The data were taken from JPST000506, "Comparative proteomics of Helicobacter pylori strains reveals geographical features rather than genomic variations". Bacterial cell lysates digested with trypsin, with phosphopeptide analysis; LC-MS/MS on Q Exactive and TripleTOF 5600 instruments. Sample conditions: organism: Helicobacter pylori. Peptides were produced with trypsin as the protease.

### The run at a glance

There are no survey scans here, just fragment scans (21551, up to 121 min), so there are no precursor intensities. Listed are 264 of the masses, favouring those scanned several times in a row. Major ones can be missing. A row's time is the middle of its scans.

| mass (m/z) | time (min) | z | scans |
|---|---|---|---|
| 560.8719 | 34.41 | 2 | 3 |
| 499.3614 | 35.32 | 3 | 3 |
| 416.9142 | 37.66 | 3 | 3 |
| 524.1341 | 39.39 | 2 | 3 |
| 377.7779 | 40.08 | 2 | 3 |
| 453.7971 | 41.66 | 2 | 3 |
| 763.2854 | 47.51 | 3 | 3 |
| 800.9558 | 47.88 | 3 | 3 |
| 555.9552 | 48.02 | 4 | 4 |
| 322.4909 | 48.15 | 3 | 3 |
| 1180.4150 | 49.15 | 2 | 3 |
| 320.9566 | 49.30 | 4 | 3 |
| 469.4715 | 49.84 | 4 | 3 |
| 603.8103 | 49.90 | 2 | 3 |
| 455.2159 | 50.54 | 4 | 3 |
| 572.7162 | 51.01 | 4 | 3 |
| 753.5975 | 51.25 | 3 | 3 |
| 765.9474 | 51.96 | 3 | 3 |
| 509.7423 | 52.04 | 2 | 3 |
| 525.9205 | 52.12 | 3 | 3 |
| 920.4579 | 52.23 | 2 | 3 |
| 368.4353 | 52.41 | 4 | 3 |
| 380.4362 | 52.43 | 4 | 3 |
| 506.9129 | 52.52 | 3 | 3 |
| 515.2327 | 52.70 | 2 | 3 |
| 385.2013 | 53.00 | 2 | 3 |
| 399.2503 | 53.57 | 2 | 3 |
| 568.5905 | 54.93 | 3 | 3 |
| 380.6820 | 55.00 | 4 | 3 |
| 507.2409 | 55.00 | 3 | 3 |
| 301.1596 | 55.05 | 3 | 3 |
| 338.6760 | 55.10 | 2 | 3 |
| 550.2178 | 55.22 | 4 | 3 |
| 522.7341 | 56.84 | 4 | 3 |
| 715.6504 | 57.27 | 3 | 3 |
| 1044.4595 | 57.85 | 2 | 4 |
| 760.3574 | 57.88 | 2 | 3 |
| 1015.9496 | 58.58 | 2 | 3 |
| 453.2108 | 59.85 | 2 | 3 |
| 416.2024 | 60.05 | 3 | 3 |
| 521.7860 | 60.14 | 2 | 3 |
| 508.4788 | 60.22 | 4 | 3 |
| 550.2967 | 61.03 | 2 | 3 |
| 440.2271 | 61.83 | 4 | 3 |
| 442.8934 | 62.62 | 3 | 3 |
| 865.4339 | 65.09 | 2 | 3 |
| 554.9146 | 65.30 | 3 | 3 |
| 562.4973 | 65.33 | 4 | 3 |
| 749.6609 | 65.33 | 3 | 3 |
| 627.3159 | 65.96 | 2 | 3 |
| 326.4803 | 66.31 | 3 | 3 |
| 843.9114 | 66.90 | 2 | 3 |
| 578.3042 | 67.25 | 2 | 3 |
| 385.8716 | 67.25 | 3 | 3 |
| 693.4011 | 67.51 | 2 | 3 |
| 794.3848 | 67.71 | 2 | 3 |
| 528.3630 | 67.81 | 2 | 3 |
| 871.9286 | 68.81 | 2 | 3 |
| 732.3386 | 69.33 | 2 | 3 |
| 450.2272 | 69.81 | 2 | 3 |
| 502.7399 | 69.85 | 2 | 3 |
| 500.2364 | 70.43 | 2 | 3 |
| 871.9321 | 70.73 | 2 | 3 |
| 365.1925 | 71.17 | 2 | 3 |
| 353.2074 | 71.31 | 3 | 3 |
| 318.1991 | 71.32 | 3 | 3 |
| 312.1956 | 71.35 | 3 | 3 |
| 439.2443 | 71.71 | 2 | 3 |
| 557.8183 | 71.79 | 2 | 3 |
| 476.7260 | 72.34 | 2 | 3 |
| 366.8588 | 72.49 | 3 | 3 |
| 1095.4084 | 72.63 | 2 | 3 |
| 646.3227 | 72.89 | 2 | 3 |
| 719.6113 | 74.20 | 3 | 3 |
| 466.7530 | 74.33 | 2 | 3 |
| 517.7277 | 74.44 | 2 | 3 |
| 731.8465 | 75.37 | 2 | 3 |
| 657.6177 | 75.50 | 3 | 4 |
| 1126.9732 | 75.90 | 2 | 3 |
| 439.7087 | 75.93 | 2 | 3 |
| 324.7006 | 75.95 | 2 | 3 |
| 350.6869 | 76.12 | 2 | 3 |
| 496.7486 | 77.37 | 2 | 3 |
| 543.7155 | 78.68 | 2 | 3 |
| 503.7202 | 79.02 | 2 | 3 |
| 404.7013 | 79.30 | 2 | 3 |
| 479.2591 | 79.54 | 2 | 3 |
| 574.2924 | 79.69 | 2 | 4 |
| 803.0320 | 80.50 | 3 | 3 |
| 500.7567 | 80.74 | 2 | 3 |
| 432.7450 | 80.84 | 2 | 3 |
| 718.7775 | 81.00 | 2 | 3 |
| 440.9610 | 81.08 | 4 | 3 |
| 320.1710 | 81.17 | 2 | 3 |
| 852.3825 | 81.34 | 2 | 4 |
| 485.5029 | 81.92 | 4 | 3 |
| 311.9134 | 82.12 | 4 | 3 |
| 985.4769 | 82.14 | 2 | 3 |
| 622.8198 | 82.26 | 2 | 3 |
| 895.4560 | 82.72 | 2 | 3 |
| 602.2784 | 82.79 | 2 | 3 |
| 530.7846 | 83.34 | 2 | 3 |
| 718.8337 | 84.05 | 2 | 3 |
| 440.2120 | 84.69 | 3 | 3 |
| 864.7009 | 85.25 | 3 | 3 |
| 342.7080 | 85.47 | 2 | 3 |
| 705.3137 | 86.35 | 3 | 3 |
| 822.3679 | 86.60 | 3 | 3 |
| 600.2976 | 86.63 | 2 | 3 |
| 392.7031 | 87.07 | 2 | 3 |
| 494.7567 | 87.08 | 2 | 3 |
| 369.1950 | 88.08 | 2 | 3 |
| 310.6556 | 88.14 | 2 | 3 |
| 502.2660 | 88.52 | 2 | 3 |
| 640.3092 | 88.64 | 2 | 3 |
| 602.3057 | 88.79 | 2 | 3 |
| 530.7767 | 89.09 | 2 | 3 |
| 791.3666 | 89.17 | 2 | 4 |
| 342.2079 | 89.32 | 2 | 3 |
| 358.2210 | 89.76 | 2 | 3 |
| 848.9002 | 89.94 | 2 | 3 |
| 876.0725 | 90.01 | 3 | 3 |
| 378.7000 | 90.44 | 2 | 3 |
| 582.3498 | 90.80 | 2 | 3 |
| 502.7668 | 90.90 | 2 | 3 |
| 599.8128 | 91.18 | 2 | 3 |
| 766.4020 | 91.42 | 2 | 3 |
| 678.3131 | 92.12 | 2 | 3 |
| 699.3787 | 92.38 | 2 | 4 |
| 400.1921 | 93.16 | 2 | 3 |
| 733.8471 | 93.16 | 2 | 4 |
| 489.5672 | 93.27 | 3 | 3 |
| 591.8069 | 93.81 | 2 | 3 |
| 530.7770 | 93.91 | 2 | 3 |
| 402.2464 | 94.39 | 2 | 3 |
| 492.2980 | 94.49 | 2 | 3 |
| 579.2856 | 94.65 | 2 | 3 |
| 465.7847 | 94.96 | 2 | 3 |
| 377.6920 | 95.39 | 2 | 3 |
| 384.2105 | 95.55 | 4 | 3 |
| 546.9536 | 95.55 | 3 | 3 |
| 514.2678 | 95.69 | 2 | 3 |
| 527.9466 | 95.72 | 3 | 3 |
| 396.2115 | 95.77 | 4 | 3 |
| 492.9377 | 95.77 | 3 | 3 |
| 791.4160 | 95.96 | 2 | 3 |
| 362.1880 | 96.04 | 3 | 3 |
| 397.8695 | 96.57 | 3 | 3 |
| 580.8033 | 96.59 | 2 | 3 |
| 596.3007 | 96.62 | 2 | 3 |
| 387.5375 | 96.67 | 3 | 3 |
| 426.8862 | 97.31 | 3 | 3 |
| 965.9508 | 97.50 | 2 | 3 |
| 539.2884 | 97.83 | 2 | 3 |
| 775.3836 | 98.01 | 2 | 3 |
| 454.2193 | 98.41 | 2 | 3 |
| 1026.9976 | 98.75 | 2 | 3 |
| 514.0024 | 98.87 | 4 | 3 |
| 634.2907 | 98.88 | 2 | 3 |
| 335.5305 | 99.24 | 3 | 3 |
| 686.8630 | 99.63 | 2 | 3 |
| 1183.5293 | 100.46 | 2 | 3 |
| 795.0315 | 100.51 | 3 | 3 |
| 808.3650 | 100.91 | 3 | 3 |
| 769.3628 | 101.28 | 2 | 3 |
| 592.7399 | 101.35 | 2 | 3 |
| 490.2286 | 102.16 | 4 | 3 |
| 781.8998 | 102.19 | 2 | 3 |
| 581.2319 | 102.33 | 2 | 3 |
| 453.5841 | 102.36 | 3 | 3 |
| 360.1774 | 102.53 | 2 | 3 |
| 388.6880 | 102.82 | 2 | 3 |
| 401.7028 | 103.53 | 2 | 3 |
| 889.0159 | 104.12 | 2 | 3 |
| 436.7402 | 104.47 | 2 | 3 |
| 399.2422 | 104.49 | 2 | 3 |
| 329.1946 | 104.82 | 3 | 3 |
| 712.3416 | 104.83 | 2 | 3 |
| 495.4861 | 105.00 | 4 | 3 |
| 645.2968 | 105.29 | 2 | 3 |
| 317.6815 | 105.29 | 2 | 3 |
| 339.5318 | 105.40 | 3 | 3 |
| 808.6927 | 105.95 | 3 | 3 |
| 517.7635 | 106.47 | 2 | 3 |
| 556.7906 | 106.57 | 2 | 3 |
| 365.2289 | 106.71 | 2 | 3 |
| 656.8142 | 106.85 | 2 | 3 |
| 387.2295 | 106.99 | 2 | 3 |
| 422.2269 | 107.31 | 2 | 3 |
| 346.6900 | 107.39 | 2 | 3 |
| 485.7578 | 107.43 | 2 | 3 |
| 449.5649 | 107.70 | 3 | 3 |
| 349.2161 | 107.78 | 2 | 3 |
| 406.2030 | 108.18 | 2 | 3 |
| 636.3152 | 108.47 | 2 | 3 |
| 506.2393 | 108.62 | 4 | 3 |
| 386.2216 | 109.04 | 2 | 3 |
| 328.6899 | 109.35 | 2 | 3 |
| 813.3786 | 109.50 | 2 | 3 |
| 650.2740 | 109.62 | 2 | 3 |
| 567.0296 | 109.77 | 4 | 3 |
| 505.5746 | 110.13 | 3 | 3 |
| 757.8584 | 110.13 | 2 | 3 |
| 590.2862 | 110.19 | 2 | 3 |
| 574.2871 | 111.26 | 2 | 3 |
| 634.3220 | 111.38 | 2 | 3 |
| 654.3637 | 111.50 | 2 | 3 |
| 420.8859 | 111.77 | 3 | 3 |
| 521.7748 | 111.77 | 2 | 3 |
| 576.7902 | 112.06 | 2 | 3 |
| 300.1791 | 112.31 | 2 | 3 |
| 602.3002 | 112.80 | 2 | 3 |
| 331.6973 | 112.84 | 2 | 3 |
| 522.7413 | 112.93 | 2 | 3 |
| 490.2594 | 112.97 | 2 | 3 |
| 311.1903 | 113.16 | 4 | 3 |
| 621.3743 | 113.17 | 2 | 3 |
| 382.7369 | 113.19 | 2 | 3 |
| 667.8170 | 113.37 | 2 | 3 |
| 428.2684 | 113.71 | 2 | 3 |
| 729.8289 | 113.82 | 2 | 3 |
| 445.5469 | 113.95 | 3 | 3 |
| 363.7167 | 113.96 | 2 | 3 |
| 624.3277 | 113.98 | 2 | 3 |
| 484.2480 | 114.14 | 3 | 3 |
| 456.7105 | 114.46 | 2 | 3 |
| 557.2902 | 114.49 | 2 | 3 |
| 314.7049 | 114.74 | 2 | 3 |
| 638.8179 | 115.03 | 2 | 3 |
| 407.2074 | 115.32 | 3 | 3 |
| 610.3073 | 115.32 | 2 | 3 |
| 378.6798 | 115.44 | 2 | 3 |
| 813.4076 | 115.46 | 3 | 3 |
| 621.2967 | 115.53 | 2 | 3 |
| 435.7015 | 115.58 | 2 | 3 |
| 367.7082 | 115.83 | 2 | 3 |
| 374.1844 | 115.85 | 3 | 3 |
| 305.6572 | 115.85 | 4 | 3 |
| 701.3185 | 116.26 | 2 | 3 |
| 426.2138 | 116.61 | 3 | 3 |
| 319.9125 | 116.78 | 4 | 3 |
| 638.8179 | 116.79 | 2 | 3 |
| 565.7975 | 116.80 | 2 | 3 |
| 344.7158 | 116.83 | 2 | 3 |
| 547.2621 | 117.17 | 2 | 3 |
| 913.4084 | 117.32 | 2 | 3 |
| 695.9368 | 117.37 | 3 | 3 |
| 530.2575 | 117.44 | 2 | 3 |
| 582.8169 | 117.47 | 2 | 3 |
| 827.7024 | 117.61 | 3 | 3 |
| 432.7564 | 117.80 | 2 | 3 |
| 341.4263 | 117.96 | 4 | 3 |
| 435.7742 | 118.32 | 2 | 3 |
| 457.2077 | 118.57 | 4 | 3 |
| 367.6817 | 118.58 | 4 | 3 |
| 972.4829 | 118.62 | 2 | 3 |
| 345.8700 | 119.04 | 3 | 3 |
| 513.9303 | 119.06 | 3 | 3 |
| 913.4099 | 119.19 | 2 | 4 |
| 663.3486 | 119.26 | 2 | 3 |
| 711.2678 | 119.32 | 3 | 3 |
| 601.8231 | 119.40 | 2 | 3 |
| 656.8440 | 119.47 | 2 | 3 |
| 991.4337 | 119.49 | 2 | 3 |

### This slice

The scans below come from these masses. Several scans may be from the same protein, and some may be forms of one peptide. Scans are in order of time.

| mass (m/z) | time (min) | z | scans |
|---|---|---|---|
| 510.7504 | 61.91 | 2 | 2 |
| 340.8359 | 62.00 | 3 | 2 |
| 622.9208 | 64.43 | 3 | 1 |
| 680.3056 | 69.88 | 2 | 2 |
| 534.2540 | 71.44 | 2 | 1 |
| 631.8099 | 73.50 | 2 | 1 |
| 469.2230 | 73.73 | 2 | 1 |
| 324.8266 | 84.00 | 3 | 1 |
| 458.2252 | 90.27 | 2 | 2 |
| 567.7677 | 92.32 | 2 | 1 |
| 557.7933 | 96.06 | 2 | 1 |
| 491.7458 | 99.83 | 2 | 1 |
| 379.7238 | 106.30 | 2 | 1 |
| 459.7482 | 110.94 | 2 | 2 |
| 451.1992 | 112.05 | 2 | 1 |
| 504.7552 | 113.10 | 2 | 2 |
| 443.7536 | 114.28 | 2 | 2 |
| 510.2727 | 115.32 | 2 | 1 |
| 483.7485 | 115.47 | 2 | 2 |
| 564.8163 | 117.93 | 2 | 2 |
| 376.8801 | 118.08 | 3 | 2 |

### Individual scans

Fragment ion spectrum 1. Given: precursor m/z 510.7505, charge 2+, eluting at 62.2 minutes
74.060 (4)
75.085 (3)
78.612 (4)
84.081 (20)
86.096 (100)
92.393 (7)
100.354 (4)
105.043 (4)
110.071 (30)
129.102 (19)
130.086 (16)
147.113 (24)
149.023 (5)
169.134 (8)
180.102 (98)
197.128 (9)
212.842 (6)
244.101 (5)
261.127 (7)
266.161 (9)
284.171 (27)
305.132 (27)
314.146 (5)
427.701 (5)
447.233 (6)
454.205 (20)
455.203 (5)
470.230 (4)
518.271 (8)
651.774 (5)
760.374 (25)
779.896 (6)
Explained peaks: y1 +K at 147.113, y2 +H at 284.171, y3 +Y at 447.233, y4 +A at 518.271, y6 +NQ at 760.374, y7 2+ +M[Oxidation] at 454.205, b2 +IM[Oxidation] at 261.127, y1-H2O at 129.102, y1-NH3 at 130.086, y2-H2O at 266.161, b2-CH4SO at 197.128, internal-NQA at 314.146, imm. K-NH3 at 84.081, imm. L/I at 86.096, imm. H at 110.071
Proposed peptide: IM[Oxidation]NQAYHK
Match confidence: near certain, 99%
Competing matches: nothing close
Protein: Neuraminyllactose-binding hemagglutinin (F7218_05985, A0A7K1P149)

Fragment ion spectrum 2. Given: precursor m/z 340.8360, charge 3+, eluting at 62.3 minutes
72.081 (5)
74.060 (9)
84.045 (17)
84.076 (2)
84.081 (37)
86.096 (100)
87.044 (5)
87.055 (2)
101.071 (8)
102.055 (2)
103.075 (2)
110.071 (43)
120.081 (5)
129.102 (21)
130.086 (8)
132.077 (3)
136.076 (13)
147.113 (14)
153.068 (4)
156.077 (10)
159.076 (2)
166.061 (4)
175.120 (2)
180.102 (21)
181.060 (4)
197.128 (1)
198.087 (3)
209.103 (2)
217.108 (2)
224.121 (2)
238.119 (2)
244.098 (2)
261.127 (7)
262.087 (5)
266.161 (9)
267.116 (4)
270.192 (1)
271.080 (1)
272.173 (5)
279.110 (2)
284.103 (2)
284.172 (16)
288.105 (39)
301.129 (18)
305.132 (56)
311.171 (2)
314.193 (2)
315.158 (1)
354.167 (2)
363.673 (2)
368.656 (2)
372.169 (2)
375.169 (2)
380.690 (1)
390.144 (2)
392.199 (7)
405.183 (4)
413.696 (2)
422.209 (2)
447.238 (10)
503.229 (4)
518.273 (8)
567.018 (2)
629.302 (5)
Same neutral mass as scan 1, at another charge and at about the same time. The peaks in common include that scan's b2, y1, y2, y3 and y4.
Explained peaks: y1 +K at 147.113, y1 2+ at 74.060, y2 +H at 284.172, y3 +Y at 447.238, y3 2+ at 224.121, y4 +A at 518.273, y6 2+ +NQ at 380.690, b2 +IM[Oxidation] at 261.127, b3 +N at 375.169, b4 +Q at 503.229, y1-H2O at 129.102, y1-NH3 at 130.086, y2-H2O at 266.161, y5-NH3 at 629.302, y5-NH3 2+ at 315.158, b2-CH4SO at 197.128, b3-CH4SO at 311.171, internal-M[Oxidation]N at 262.087, internal-YH at 301.129, internal-AYH at 372.169, internal-M[Oxidation]NQ at 390.144, imm. Q-NH3 at 84.045, imm. K-NH3 at 84.081, imm. L/I at 86.096, imm. N at 87.055, imm. Q at 101.071, imm. H at 110.071, imm. Y at 136.076
Proposed peptide: IM[Oxidation]NQAYHK
Match confidence: near certain, 99%
Competing matches: nothing close
Protein: Neuraminyllactose-binding hemagglutinin (F7218_05985, A0A7K1P149)

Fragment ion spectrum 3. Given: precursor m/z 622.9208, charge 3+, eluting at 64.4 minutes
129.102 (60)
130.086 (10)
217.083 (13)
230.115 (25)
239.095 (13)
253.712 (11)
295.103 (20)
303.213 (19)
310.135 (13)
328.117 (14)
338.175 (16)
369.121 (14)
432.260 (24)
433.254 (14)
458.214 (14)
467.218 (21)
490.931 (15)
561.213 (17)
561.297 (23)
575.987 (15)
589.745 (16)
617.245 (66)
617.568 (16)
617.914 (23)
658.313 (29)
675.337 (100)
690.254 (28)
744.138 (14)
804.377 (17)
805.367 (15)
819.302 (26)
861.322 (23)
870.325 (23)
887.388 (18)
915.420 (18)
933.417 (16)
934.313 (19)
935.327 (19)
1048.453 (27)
Explained peaks: y2 +RK at 303.213, y3 +E at 432.260, y4 +E at 561.297, y5 +N at 675.337, y5 2+ at 338.175, y6 +E at 804.377, y7 +E at 933.417, y7 2+ at 467.218, y8 +D at 1048.453, b5 at 561.213, b6 +E at 690.254, b7 +E at 819.302, b8 +D at 934.313, y1-H2O at 129.102, y1-NH3 at 130.086, y5-NH3 at 658.313, y7-H2O at 915.420, y7-H2O 2+ at 458.214, y14-NH3 2+ at 861.322, p-NH3 3+ at 617.245, internal-SE at 217.083
Proposed peptide: KDDDSEEDEENEERK
Match confidence: near certain, 99%
Competing matches: nothing close
Protein: RNA polymerase sigma factor RpoD (rpoD, Q9ZMY3)

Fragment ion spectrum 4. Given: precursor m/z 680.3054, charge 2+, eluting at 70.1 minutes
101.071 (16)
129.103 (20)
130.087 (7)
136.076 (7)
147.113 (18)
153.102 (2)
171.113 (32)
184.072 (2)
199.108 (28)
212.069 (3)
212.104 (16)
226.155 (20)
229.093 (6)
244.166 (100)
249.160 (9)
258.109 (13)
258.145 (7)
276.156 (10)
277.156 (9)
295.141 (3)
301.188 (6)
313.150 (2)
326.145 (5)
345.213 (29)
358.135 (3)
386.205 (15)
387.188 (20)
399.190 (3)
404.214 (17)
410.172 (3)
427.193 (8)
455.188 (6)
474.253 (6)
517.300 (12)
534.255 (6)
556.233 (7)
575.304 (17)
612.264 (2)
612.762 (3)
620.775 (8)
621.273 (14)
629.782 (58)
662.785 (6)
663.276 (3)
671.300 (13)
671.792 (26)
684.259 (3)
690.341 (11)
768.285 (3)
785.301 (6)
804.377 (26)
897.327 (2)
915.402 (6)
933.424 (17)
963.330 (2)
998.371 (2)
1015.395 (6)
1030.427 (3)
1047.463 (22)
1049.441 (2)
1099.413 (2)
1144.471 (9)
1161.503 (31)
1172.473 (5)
Explained peaks: y1 +K at 147.113, y2 +P at 244.166, y3 +T at 345.213, y4 +E at 474.253, y5 +T at 575.304, y6 +D at 690.341, y7 +N at 804.377, y8 +E at 933.424, y9 +N at 1047.463, y10 +N at 1161.503, y11 2+ +P at 629.782, b2 +TP at 199.108, b3 +N at 313.150, b4 +N at 427.193, b5 +E at 556.233, b7 +ND at 785.301, b9 +TE at 1015.395, y1-H2O at 129.103, y1-NH3 at 130.087, y2-H2O at 226.155, y8-H2O at 915.402, y9-NH3 at 1030.427, y10-NH3 at 1144.471, y11-H2O 2+ at 620.775, y11-NH3 2+ at 621.273, b3-H2O at 295.141, b4-NH3 at 410.172, b7-NH3 at 768.285, b9-NH3 at 998.371, b10-NH3 at 1099.413, a2 at 171.113, p-H2O 2+ at 671.300, p-NH3 2+ at 671.792, internal-PN at 212.104, internal-NN at 229.093, internal-PNN at 326.145, internal-NNE at 358.135, internal-PNNE at 455.188, internal-PNNEND at 684.259
Proposed peptide: TPNNENDTETPK
Match confidence: near certain, 99%
Competing matches: nothing close
Protein: Poly E-rich protein (CV728_05770, A0A518YG16)

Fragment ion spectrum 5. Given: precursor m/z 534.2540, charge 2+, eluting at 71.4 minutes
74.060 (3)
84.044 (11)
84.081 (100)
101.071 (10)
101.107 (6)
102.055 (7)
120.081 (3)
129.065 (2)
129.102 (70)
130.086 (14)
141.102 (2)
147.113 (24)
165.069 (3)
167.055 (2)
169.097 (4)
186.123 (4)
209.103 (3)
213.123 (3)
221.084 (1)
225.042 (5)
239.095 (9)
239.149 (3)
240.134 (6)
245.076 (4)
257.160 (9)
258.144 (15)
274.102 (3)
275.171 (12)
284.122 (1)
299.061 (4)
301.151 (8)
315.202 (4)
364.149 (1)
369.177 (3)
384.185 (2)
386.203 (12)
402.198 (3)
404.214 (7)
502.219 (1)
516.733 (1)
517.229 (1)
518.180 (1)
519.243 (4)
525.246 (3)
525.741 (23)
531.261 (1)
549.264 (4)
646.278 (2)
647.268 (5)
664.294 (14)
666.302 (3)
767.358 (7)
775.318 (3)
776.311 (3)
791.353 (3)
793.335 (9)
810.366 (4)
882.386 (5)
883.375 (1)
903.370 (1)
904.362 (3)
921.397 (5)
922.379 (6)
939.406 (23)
Explained peaks: y1 +K at 147.113, y2 +Q at 275.171, y3 +E at 404.214, y4 +D at 519.243, y5 +F at 666.302, y6 +T at 767.358, y6 2+ at 384.185, y7 +D at 882.386, y8 +G at 939.406, b2 +KG at 186.123, b3 +D at 301.151, b4 +T at 402.198, b5 +F at 549.264, b6 +D at 664.294, b7 +E at 793.335, b8 +Q at 921.397, y1-H2O at 129.102, y1-NH3 at 130.086, y2-H2O at 257.160, y2-NH3 at 258.144, y3-H2O at 386.203, y4-NH3 at 502.219, y8-NH3 at 922.379, b2-NH3 at 169.097, b3-NH3 at 284.122, b5-H2O at 531.261, b6-H2O at 646.278, b6-NH3 at 647.268, b7-H2O at 775.318, b7-NH3 at 776.311, b8-NH3 at 904.362, a1 at 101.107, p-H2O 2+ at 525.246, p-NH3 2+ at 525.741, internal-DE at 245.076, internal-GDT at 274.102, internal-DTF at 364.149, imm. T at 74.060, imm. E-H2O at 84.044, imm. K-NH3 at 84.081, imm. Q at 101.071, imm. E at 102.055, imm. F at 120.081
Proposed peptide: KGDTFDEQK
Match confidence: near certain, 99%
Competing matches: nothing close
Protein: Outer membrane protein assembly factor BamA (bamA, O25369)

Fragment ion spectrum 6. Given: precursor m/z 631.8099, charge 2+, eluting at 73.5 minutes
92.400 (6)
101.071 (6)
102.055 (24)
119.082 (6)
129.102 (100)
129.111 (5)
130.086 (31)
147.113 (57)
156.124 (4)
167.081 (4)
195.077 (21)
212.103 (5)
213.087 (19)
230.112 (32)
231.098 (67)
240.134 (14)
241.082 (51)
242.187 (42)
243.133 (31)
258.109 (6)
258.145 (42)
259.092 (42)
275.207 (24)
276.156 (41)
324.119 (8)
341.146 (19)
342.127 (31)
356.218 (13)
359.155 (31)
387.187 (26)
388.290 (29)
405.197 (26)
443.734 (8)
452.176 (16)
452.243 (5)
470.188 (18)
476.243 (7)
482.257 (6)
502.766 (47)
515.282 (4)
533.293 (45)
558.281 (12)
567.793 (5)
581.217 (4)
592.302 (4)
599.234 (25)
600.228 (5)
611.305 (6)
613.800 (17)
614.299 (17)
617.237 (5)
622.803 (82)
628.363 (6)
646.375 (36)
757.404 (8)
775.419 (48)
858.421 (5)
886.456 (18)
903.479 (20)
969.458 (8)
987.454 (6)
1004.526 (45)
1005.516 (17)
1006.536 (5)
Explained peaks: y1 +K at 147.113, y2 +E at 276.156, y3 +E at 405.197, y4 +K at 533.293, y5 +I at 646.375, y6 +E at 775.419, y7 +Q at 903.479, y7 2+ at 452.243, y8 +T at 1004.526, y8 2+ at 502.766, b2 +EE at 259.092, b5 +TQE at 617.237, b7 +IK at 858.421, b8 +E at 987.454, y1-H2O at 129.102, y1-NH3 at 130.086, y2-H2O at 258.145, y3-H2O at 387.187, y4-H2O at 515.282, y5-H2O at 628.363, y6-H2O at 757.404, y7-NH3 at 886.456, y7-NH3 2+ at 443.734, y9-H2O 2+ at 558.281, b2-H2O at 241.082, b3-H2O at 342.127, b4-H2O at 470.188, b5-H2O at 599.234, b8-H2O at 969.458, a1 at 102.055, a2 at 231.098, p-H2O 2+ at 622.803, internal-TQ-H2O at 212.103, internal-TQ at 230.112, internal-IK at 242.187, internal-EI at 243.133, internal-QE at 258.109, internal-ETQ-H2O at 341.146, internal-ETQ at 359.155, imm. Q at 101.071
Proposed peptide: EETQEIKEEK
Match confidence: near certain, 99%
Competing matches: nothing close
Protein: Poly E-rich protein (CV728_05770, A0A518YG16)

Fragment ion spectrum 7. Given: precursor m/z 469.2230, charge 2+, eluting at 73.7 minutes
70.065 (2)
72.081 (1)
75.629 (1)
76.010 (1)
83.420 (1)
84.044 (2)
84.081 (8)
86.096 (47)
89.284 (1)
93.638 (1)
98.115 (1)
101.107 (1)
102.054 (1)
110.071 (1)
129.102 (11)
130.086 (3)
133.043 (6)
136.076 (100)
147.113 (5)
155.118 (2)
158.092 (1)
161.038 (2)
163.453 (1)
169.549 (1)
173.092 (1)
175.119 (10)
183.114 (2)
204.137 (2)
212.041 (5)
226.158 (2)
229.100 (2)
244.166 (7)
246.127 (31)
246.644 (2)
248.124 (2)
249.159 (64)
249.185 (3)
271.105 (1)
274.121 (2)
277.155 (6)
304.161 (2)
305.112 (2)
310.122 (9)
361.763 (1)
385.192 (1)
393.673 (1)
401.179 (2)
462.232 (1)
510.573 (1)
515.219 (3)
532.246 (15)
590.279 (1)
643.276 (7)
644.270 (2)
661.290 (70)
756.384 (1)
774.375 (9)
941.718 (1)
Explained peaks: y1 +R at 175.119, y2 +E at 304.161, y4 +NN at 532.246, y5 +E at 661.290, y6 +I at 774.375, b2 +YI at 277.155, y1-NH3 at 158.092, y3-NH3 at 401.179, y4-NH3 at 515.219, y5-H2O at 643.276, a2 at 249.159, imm. E-H2O at 84.044, imm. L/I at 86.096, imm. E at 102.054, imm. Y at 136.076
Proposed peptide: YIENNER
Match confidence: near certain, 98%
Competing matches: nothing close
Protein: Mechanosensitive ion channel family protein (DD751_01800, A0A496H713)

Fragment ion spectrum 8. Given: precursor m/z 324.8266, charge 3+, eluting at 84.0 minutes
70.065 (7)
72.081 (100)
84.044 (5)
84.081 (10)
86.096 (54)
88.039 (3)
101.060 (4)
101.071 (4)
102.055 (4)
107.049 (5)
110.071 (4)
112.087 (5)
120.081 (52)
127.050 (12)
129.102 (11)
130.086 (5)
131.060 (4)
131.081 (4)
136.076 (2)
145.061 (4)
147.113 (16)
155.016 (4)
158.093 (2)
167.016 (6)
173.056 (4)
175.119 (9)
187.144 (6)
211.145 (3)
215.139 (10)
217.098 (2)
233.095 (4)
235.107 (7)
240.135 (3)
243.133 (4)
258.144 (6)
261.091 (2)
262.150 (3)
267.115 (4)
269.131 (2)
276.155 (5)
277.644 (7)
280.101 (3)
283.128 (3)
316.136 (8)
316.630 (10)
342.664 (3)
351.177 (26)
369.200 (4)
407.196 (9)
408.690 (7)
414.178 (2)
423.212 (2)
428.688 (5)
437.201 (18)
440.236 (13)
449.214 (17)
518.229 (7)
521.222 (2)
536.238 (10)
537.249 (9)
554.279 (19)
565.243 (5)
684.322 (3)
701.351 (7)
Explained peaks: y1 +R at 175.119, y2 +H[Carbamidomethyl] at 369.200, y3 +A at 440.236, y4 +N at 554.279, y4 2+ at 277.644, y5 +F at 701.351, y5 2+ at 351.177, y6 2+ +D at 408.690, y7 2+ +G at 437.201, y1-NH3 at 158.093, y3-NH3 at 423.212, y4-NH3 at 537.249, y4-NH3 2+ at 269.131, y5-NH3 at 684.322, y5-NH3 2+ at 342.664, y7-NH3 2+ at 428.688, a2 at 129.102, internal-GD-CO at 145.061, internal-GD at 173.056, imm. V at 72.081, imm. D at 88.039, imm. H at 110.071, imm. R-NH3 at 112.087, imm. F at 120.081
Proposed peptide: VGDFNAH[Carbamidomethyl]R
Match confidence: very likely, 90%
Competing matches: nothing close
Protein: Large ribosomal subunit protein bL17 (rplQ, P56042)

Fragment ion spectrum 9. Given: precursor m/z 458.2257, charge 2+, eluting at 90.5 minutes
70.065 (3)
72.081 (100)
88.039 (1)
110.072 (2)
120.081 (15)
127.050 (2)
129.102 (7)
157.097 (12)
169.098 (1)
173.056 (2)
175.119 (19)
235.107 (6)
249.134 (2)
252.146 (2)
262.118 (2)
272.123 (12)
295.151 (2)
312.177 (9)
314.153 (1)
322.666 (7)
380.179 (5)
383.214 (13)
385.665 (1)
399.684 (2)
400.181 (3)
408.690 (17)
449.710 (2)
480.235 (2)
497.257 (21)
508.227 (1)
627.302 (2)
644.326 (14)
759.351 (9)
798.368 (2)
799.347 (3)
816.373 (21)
Relative to scan 8, the neutral mass is about 57.02 Da lighter. Recurring here: scan 8's y1. Moved by the same mass, divided by the ion's charge: scan 8's y2 to 312.177, y3 to 383.214, y4 to 497.257, y4 2+ to 249.134, y5 to 644.326.
Explained peaks: y1 +R at 175.119, y2 +H at 312.177, y3 +A at 383.214, y4 +N at 497.257, y4 2+ at 249.134, y5 +F at 644.326, y5 2+ at 322.666, y6 +D at 759.351, y6 2+ at 380.179, y7 +G at 816.373, y7 2+ at 408.690, b2 +VG at 157.097, b3 +D at 272.123, y2-NH3 at 295.151, y4-NH3 at 480.235, y5-NH3 at 627.302, y5-NH3 2+ at 314.153, y7-H2O at 798.368, y7-NH3 at 799.347, y7-H2O 2+ at 399.684, y7-NH3 2+ at 400.181, a2 at 129.102, p-NH3 2+ at 449.710, internal-GD at 173.056, internal-FN at 262.118, imm. V at 72.081, imm. D at 88.039, imm. H at 110.072, imm. F at 120.081
Proposed peptide: VGDFNAHR
Match confidence: near certain, 99%
Competing matches: nothing close
Protein: Large ribosomal subunit protein bL17 (rplQ, P56042)

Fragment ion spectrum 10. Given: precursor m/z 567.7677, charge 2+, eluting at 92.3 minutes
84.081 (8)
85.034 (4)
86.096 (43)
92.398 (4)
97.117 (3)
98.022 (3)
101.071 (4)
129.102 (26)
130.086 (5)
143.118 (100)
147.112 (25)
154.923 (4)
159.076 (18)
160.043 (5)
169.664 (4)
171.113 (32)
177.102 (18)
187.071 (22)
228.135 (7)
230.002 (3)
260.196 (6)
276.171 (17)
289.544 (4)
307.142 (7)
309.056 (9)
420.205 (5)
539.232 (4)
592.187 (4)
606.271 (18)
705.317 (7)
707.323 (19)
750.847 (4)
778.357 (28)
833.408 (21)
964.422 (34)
Explained peaks: y1 +K at 147.112, y4 +DSA at 420.205, y6 +GE at 606.271, y7 +T at 707.323, y8 +A at 778.357, y10 +GE at 964.422, b2 +GI at 171.113, b3 +G at 228.135, y1-H2O at 129.102, y1-NH3 at 130.086, a2 at 143.118, internal-TG at 159.076, internal-GE at 187.071, imm. K-NH3 at 84.081, imm. L/I at 86.096
Proposed peptide: GIGEATGEDSAK
Match confidence: near certain, 99%
Competing matches: nothing close
Protein: Cell division protein FtsZ (ftsZ, A0A1Q2RL55)

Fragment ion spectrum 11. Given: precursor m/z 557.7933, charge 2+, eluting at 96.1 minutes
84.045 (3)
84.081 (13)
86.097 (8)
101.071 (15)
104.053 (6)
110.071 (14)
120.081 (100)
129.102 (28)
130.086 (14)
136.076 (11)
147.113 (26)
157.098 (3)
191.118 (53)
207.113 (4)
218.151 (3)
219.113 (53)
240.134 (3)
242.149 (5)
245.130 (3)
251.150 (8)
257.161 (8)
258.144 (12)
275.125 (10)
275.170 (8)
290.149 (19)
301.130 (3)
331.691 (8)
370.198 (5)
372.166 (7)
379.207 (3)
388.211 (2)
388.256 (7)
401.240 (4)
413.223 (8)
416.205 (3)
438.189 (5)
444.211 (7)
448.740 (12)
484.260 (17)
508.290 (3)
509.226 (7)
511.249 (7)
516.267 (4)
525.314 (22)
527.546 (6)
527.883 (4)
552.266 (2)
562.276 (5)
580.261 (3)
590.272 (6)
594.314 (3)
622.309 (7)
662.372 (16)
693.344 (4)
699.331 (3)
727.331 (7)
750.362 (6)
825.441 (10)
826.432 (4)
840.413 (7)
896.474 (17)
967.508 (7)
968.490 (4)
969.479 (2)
Explained peaks: y1 +K at 147.113, y2 +Q at 275.170, y3 +L at 388.256, y4 +H at 525.314, y5 +H at 662.372, y5 2+ at 331.691, y6 +Y at 825.441, y6 2+ at 413.223, y7 +A at 896.474, y7 2+ at 448.740, y8 +A at 967.508, y8 2+ at 484.260, b2 +FA at 219.113, b3 +A at 290.149, b5 +YH at 590.272, b6 +H at 727.331, b7 +L at 840.413, y1-H2O at 129.102, y1-NH3 at 130.086, y2-H2O at 257.161, y2-NH3 at 258.144, y4-NH3 at 508.290, a2 at 191.118, a5 at 562.276, a6 at 699.331, internal-LQ at 242.149, internal-HL at 251.150, internal-HH at 275.125, internal-YH at 301.130, internal-AYH at 372.166, internal-HLQ at 379.207, internal-HHL at 388.211, internal-YHH at 438.189, internal-AYHH at 509.226, internal-HHLQ at 516.267, imm. Q-NH3 at 84.045, imm. K-NH3 at 84.081, imm. L/I at 86.097, imm. Q at 101.071, imm. H at 110.071, imm. F at 120.081, imm. Y at 136.076
Proposed peptide: FAAYHHLQK
Match confidence: near certain, 99%
Competing matches: nothing close
Protein: Outer membrane protein assembly factor BamA (bamA, O25369)

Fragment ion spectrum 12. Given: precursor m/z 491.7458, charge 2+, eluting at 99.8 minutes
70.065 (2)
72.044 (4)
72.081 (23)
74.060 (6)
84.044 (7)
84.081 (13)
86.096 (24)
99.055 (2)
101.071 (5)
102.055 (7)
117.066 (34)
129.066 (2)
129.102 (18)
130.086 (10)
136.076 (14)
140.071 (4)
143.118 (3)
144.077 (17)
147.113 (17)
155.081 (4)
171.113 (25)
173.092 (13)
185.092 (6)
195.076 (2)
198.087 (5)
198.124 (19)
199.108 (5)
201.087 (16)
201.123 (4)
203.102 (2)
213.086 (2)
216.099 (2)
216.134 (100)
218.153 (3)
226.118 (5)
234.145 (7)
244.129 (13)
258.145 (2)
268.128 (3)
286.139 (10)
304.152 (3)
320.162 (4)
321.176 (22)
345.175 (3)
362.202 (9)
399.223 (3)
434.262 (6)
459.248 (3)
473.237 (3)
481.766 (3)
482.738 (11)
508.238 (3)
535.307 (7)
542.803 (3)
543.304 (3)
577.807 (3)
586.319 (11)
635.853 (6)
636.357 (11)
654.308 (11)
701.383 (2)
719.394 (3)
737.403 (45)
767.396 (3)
Explained peaks: y1 +K at 147.113, y2 +A at 218.153, y4 +GS at 362.202, y6 +YE at 654.308, y7 +I at 767.396, b2 +QS at 216.099, y1-H2O at 129.102, y1-NH3 at 130.086, y2-NH3 at 201.123, y4-NH3 at 345.175, y4-NH3 2+ at 173.092, y5-H2O at 473.237, b2-H2O at 198.087, a1 at 101.071, p-H2O 2+ at 482.738, imm. E-H2O at 84.044, imm. K-NH3 at 84.081, imm. L/I at 86.096, imm. E at 102.055, imm. Y at 136.076
Proposed peptide: QSIYEGSAK
Match confidence: near certain, 98%
Competing matches: nothing close
Protein: Outer membrane protein assembly factor BamA (bamA, O25369)

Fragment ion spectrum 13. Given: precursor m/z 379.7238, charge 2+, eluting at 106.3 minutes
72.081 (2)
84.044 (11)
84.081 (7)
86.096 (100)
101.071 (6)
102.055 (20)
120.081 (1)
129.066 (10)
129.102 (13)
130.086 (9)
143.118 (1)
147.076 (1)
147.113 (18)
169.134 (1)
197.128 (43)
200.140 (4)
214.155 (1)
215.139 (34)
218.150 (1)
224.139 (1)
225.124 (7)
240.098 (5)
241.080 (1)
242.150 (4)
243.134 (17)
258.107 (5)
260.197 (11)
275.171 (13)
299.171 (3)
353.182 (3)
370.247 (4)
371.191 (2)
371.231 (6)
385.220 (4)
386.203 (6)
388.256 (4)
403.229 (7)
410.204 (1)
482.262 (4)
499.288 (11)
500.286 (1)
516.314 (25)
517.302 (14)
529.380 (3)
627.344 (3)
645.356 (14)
Explained peaks: y1 +K at 147.113, y2 +A at 218.150, y3 +G at 275.171, y4 +Q at 403.229, y5 +I at 516.314, y6 +E at 645.356, b2 +LE at 243.134, y1-H2O at 129.102, y1-NH3 at 130.086, y2-H2O at 200.140, y4-H2O at 385.220, y4-NH3 at 386.203, y5-NH3 at 499.288, y6-H2O at 627.344, b2-H2O at 225.124, a2 at 215.139, internal-GA at 129.066, internal-IQ-CO at 214.155, internal-IQ at 242.150, internal-IQG at 299.171, internal-EIQ-H2O at 353.182, internal-EIQ at 371.191, imm. E-H2O at 84.044, imm. K-NH3 at 84.081, imm. L/I at 86.096, imm. Q at 101.071, imm. E at 102.055
Proposed peptide: LEIQGAK
Match confidence: toss-up, 50%
Competing matches: LELQGAK (toss-up, 50%)
Mass alone cannot separate the I and L versions.
Protein: a variant or close relative of Mechanosensitive ion channel family protein (DD751_01800, A0A496H713)

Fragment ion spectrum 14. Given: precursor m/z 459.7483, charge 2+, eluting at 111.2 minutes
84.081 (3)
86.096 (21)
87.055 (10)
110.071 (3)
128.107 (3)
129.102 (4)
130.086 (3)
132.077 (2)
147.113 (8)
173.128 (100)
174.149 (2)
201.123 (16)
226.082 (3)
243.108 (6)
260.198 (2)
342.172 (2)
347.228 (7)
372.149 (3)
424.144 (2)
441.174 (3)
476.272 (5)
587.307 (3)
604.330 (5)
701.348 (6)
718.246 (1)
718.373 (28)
Explained peaks: y1 +K at 147.113, y2 +L at 260.198, y3 +S at 347.228, y4 +E at 476.272, y5 +Q at 604.330, y6 +N at 718.373, b2 +SL at 201.123, y1-H2O at 129.102, y1-NH3 at 130.086, y5-NH3 at 587.307, y6-NH3 at 701.348, a2 at 173.128, internal-NQ at 243.108, internal-NQE at 372.149, imm. K-NH3 at 84.081, imm. L/I at 86.096, imm. N at 87.055
Proposed peptide: SLNQESLK
Match confidence: near certain, 99%
Competing matches: nothing close
Protein: Poly E-rich protein (CV728_05770, A0A518YG16)

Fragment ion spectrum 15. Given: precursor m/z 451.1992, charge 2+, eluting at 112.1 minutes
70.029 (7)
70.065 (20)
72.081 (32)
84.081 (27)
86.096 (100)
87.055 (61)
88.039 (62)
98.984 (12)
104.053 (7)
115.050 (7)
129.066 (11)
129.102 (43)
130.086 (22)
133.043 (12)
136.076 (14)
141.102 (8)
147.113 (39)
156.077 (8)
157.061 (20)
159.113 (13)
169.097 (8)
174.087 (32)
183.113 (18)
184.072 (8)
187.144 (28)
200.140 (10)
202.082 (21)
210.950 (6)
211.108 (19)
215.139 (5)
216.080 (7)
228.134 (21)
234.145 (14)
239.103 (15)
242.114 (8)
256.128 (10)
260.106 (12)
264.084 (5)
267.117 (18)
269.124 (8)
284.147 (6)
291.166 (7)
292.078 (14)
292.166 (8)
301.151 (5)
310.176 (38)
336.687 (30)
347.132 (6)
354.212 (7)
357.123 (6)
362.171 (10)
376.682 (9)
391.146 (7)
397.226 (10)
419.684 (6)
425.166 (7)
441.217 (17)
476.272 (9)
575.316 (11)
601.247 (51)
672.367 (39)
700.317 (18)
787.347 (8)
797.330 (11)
Explained peaks: y1 +K at 147.113, y2 +Y at 310.176, y3 +M at 441.217, y4 +C[Carbamidomethyl] at 601.247, y5 +V at 700.317, y6 +S at 787.347, b2 +NS at 202.082, b3 +V at 301.151, y1-H2O at 129.102, y1-NH3 at 130.086, y2-H2O at 292.166, b2-H2O at 184.072, a1 at 87.055, a2 at 174.087, internal-VC[Carbamidomethyl]M at 391.146, imm. V at 72.081, imm. K-NH3 at 84.081, imm. M at 104.053, imm. C(cam) at 133.043, imm. Y at 136.076
Proposed peptide: NSVC[Carbamidomethyl]MYK
Match confidence: near certain, 99%
Competing matches: nothing close
Protein: Poly E-rich protein (CV728_05770, A0A518YG16)

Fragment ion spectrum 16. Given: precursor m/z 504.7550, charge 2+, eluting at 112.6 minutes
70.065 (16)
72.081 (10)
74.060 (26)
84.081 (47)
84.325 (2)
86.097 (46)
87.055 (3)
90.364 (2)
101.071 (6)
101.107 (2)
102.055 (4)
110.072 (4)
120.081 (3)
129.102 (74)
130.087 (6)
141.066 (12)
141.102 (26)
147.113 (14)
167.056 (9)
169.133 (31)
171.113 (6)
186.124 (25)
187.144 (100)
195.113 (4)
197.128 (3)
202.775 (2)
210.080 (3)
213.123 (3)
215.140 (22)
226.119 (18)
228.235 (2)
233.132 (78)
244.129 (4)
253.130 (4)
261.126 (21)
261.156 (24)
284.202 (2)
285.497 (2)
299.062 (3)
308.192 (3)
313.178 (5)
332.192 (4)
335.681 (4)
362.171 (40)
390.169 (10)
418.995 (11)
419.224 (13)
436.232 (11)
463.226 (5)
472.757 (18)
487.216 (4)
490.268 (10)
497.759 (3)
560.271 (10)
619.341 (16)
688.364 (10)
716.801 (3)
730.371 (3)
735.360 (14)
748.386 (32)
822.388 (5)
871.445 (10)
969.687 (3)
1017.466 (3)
Explained peaks: y1 +K at 147.113, y2 +N at 261.156, y3 +A at 332.192, y4 +S at 419.224, y6 +SL at 619.341, y7 +E at 748.386, b2 +M[Oxidation]I at 261.126, b3 +E at 390.169, y1-H2O at 129.102, y1-NH3 at 130.087, y2-NH3 at 244.129, y7-H2O at 730.371, b2-CH4SO at 197.128, a2 at 233.132, a3 at 362.171, p-CH4SO 2+ at 472.757, imm. K-NH3 at 84.081, imm. L/I at 86.097, imm. N at 87.055, imm. K at 101.107, imm. E at 102.055
Proposed peptide: M[Oxidation]IESLSANK
Match confidence: very likely, 95%
Competing matches: nothing close
Protein: Outer membrane protein assembly factor BamA (bamA, O25369)

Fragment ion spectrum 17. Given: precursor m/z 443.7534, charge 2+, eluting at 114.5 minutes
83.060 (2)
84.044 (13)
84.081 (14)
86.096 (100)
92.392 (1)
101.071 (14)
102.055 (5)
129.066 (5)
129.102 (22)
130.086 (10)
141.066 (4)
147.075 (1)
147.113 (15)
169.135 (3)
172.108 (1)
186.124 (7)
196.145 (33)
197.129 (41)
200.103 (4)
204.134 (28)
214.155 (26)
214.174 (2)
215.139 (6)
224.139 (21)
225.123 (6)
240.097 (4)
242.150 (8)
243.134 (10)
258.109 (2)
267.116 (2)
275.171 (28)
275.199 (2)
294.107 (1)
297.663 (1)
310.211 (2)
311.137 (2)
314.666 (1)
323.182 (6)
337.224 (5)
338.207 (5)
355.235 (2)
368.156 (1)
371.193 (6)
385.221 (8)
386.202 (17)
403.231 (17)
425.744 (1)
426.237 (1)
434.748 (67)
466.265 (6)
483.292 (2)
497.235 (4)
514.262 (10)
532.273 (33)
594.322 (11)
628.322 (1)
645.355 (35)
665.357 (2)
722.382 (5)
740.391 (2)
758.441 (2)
Explained peaks: y1 +K at 147.113, y2 +G at 204.134, y3 +A at 275.171, y4 +Q at 403.231, y5 +E at 532.273, y6 +L at 645.355, y6 2+ at 323.182, y7 +L at 758.441, b2 +QL at 242.150, b3 +L at 355.235, b7 at 740.391, y1-H2O at 129.102, y1-NH3 at 130.086, y2-H2O at 186.124, y4-H2O at 385.221, y4-NH3 at 386.202, y5-H2O at 514.262, y6-NH3 2+ at 314.666, b2-H2O at 224.139, b2-NH3 at 225.123, b3-H2O at 337.224, b3-NH3 at 338.207, b4-H2O at 466.265, b5-H2O at 594.322, b6-H2O at 665.357, b7-H2O at 722.382, a1 at 101.071, a2 at 214.155, p-H2O 2+ at 434.748, internal-AG at 129.066, internal-QA-CO at 172.108, internal-QA at 200.103, internal-LE-CO at 215.139, internal-EQ-H2O at 240.097, internal-LE at 243.134, internal-EQ at 258.109, internal-LEQ at 371.193, imm. E-H2O at 84.044, imm. K-NH3 at 84.081, imm. L/I at 86.096, imm. E at 102.055
Proposed peptide: QLLEQAGK
Match confidence: near certain, 99%
Competing matches: nothing close
Protein: DUF1104 domain-containing protein (F7218_07565, A0A7K1P2U7)

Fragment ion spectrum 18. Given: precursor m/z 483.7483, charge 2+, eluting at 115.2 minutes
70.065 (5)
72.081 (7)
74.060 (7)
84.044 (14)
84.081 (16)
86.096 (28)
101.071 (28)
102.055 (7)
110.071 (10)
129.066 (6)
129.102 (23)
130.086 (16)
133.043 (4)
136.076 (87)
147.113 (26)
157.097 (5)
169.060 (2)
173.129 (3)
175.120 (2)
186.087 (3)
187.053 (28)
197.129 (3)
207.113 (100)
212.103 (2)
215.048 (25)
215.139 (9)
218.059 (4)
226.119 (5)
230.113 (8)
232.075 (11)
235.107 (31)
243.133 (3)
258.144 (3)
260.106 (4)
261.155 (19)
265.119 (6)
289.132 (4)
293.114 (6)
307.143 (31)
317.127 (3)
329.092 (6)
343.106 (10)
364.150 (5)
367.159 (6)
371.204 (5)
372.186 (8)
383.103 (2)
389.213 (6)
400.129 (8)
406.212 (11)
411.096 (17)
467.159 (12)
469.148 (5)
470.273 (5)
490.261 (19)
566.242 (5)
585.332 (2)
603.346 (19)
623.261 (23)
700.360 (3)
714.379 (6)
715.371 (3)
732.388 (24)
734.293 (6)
Explained peaks: y1 +K at 147.113, y2 +N at 261.155, y3 +Q at 389.213, y4 +T at 490.261, y5 +L at 603.346, y6 +E at 732.388, b2 +AY at 235.107, b3 +E at 364.150, y1-H2O at 129.102, y1-NH3 at 130.086, y3-H2O at 371.204, y3-NH3 at 372.186, y5-H2O at 585.332, y6-H2O at 714.379, a2 at 207.113, internal-LT-H2O at 197.129, internal-TQ-H2O at 212.103, internal-LT at 215.139, internal-TQ at 230.113, internal-EL at 243.133, internal-YE-CO at 265.119, internal-YE at 293.114, imm. T at 74.060, imm. E-H2O at 84.044, imm. K-NH3 at 84.081, imm. L/I at 86.096, imm. Q at 101.071, imm. E at 102.055, imm. Y at 136.076
Proposed peptide: AYELTQNK
Match confidence: near certain, 99%
Competing matches: nothing close
Protein: Lytic transglycosylase domain-containing protein (HG562_03680, A0AAE7P6R8)

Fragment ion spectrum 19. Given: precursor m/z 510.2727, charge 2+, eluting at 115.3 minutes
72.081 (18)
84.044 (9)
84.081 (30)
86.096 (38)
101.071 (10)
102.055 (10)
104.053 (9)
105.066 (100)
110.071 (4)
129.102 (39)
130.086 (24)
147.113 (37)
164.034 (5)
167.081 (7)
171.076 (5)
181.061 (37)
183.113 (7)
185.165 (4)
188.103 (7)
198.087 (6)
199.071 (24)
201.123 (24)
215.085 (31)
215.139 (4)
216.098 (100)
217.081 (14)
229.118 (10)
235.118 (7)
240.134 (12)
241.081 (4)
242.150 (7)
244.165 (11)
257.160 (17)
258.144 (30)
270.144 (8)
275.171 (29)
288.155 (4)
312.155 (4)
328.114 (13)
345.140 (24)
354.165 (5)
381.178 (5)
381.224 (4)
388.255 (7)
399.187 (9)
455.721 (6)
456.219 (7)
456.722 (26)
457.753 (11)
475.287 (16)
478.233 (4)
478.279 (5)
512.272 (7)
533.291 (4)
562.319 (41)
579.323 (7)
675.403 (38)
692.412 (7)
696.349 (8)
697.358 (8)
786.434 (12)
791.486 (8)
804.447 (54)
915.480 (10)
Explained peaks: y1 +K at 147.113, y2 +Q at 275.171, y3 +I at 388.255, y4 +S at 475.287, y5 +S at 562.319, y6 +L at 675.403, y7 +E at 804.447, b2 +SQ at 216.098, b3 +E at 345.140, y1-H2O at 129.102, y1-NH3 at 130.086, y2-H2O at 257.160, y2-NH3 at 258.144, y7-H2O at 786.434, y8-NH3 at 915.480, y8-H2O 2+ at 457.753, b2-H2O at 198.087, b2-NH3 at 199.071, b3-NH3 at 328.114, a2 at 188.103, internal-LS-H2O at 183.113, internal-LS at 201.123, internal-IQ at 242.150, internal-LSS-H2O at 270.144, internal-LSS at 288.155, imm. E-H2O at 84.044, imm. K-NH3 at 84.081, imm. L/I at 86.096, imm. Q at 101.071, imm. E at 102.055
Proposed peptide: SQELSSIQK
Match confidence: near certain, 99%
Competing matches: nothing close
Protein: Mechanosensitive ion channel family protein (DD751_01800, A0A496H713)

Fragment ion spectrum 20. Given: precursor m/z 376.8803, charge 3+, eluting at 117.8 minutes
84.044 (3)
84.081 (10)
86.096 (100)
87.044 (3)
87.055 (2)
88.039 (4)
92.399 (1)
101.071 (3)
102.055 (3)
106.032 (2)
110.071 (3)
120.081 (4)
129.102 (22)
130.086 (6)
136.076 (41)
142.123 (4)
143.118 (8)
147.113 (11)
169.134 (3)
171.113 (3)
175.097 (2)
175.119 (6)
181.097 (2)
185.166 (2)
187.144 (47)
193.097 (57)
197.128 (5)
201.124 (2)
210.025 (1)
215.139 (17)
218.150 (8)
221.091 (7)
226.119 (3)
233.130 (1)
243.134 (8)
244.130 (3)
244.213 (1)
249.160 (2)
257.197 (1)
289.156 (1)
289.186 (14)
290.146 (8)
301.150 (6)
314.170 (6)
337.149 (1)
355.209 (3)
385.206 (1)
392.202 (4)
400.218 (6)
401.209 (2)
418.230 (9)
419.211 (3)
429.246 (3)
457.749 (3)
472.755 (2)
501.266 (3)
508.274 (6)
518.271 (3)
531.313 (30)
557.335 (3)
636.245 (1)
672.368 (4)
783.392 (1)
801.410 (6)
Explained peaks: y3 +PNA at 301.150, y4 +K at 429.246, y5 +K at 557.335, y6 +D at 672.368, y7 +E at 801.410, y7 2+ at 401.209, y8 2+ +L at 457.749, y9 2+ +T at 508.274, b2 +IT at 215.139, y7-H2O at 783.392, y7-H2O 2+ at 392.202, b2-H2O at 197.128, a2 at 187.144, internal-EDKK at 501.266, imm. E-H2O at 84.044, imm. K-NH3 at 84.081, imm. L/I at 86.096, imm. N at 87.055, imm. D at 88.039, imm. E at 102.055
Proposed peptide: ITLEDKKPNA
Match confidence: near certain, 99%
Competing matches: nothing close
Protein: Poly E-rich protein (CV728_05770, A0A518YG16)

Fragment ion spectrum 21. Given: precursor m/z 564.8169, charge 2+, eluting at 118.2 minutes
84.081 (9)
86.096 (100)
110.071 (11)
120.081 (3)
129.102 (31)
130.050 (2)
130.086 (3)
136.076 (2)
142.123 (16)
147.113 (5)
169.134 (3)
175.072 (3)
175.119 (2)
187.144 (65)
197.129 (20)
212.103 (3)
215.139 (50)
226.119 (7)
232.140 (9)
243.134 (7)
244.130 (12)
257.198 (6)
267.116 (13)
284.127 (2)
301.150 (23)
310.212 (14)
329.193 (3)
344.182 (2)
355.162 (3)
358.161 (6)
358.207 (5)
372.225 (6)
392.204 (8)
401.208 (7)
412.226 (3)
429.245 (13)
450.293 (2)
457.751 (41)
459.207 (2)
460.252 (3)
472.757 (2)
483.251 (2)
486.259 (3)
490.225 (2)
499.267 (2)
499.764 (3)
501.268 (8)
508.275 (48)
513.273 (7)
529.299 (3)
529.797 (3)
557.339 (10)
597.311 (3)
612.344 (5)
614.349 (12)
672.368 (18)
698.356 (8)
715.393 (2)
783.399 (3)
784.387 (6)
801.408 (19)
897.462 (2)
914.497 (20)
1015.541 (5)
Same neutral mass as scan 20, at another charge and at about the same time. Recurring here: that scan's y3, y4, y5, y6, y7, y7 2+, y8 2+ and y9 2+.
Explained peaks: y3 +PNA at 301.150, y4 +K at 429.245, y5 +K at 557.339, y6 +D at 672.368, y7 +E at 801.408, y7 2+ at 401.208, y8 +L at 914.497, y8 2+ at 457.751, y9 +T at 1015.541, y9 2+ at 508.275, b2 +IT at 215.139, y3-NH3 at 284.127, y7-H2O at 783.399, y7-NH3 at 784.387, y7-H2O 2+ at 392.204, y8-NH3 at 897.462, y9-H2O 2+ at 499.267, y9-NH3 2+ at 499.764, b2-H2O at 197.129, b3-H2O at 310.212, a2 at 187.144, internal-PN at 212.103, internal-LE at 243.134, internal-DK at 244.130, internal-KK at 257.198, internal-TLE at 344.182, internal-LED at 358.161, internal-DKK at 372.225, internal-TLED at 459.207, internal-LEDK at 486.259, internal-EDKK at 501.268, imm. K-NH3 at 84.081, imm. L/I at 86.096
Proposed peptide: ITLEDKKPNA
Match confidence: near certain, 99%
Competing matches: nothing close
Protein: Poly E-rich protein (CV728_05770, A0A518YG16)

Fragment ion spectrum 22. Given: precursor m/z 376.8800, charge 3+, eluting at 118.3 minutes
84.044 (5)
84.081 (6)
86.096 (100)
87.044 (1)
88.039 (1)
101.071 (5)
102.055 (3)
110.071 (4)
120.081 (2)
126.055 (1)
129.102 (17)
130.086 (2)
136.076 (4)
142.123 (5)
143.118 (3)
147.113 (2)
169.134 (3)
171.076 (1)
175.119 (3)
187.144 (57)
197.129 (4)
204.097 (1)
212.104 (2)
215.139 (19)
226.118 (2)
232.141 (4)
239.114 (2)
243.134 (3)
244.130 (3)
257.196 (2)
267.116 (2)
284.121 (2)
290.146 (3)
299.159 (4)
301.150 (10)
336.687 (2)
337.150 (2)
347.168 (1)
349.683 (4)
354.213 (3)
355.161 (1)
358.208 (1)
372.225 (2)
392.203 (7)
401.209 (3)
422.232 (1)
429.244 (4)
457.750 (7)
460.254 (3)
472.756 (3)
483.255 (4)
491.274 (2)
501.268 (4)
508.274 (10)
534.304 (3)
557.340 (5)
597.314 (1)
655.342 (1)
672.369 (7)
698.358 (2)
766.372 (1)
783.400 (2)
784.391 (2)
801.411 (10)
Same precursor as scan 20. The peaks in common include that scan's y3, y4, y5, y6, y7, y7 2+, y8 2+ and y9 2+.
Explained peaks: y2 +NA at 204.097, y3 +P at 301.150, y4 +K at 429.244, y5 +K at 557.340, y6 +D at 672.369, y6 2+ at 336.687, y7 +E at 801.411, y7 2+ at 401.209, y8 2+ +L at 457.750, y9 2+ +T at 508.274, b2 +IT at 215.139, y3-NH3 at 284.121, y6-NH3 at 655.342, y7-H2O at 783.400, y7-NH3 at 784.391, y7-H2O 2+ at 392.203, b2-H2O at 197.129, a2 at 187.144, internal-PN at 212.104, internal-LE at 243.134, internal-DK at 244.130, internal-KK at 257.196, internal-DKK at 372.225, internal-EDKK at 501.268, imm. E-H2O at 84.044, imm. K-NH3 at 84.081, imm. L/I at 86.096, imm. D at 88.039, imm. E at 102.055
Proposed peptide: ITLEDKKPNA
Match confidence: near certain, 99%
Competing matches: nothing close
Protein: Poly E-rich protein (CV728_05770, A0A518YG16)

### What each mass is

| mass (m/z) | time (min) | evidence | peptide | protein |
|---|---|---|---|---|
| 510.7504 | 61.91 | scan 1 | IM[Oxidation]NQAYHK | Neuraminyllactose-binding hemagglutinin (A0A7K1P149) |
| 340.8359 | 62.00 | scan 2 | IM[Oxidation]NQAYHK | Neuraminyllactose-binding hemagglutinin (A0A7K1P149) |
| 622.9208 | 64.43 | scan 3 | KDDDSEEDEENEERK | rpoD |
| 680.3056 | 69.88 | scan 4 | TPNNENDTETPK | Poly E-rich protein (A0A518YG16) |
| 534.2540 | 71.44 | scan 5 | KGDTFDEQK | bamA |
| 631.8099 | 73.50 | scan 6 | EETQEIKEEK | Poly E-rich protein (A0A518YG16) |
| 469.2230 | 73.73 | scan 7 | YIENNER | Mechanosensitive ion channel family protein (A0A496H713) |
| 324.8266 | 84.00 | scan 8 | VGDFNAH[Carbamidomethyl]R | rplQ |
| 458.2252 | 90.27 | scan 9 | VGDFNAHR | rplQ |
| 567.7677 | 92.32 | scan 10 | GIGEATGEDSAK | ftsZ |
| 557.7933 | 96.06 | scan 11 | FAAYHHLQK | bamA |
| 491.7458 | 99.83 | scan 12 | QSIYEGSAK | bamA |
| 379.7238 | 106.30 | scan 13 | LEIQGAK (I or L uncertain) | a variant or close relative of Mechanosensitive ion channel family protein (A0A496H713) |
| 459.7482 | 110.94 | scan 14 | SLNQESLK | Poly E-rich protein (A0A518YG16) |
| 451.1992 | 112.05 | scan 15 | NSVC[Carbamidomethyl]MYK | Poly E-rich protein (A0A518YG16) |
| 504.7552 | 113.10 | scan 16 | M[Oxidation]IESLSANK | bamA |
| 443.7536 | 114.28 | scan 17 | QLLEQAGK | DUF1104 domain-containing protein (A0A7K1P2U7) |
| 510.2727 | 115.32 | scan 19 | SQELSSIQK | Mechanosensitive ion channel family protein (A0A496H713) |
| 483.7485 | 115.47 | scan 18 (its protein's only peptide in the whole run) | AYELTQNK | Lytic transglycosylase domain-containing protein (A0AAE7P6R8) (rests on one peptide) |
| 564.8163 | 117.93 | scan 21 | ITLEDKKPNA | Poly E-rich protein (A0A518YG16) |
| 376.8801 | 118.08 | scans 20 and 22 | ITLEDKKPNA | Poly E-rich protein (A0A518YG16) |

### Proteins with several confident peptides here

- Scans 4, 6, 14, 15, 20, 21 and 22: 5 peptides of Poly E-rich protein (CV728_05770, A0A518YG16). These scans cover residues 75-81, 247-256, 427-438, 479-486 and 498-507 of its 507 residues.
- Scans 5, 11, 12 and 16: 4 peptides of Outer membrane protein assembly factor BamA (bamA, O25369). These scans cover residues 165-173, 223-231, 236-244 and 720-728 of its 916 residues.
- Scans 7, 13 and 19: 3 peptides of Mechanosensitive ion channel family protein (DD751_01800, A0A496H713) or of its close relatives.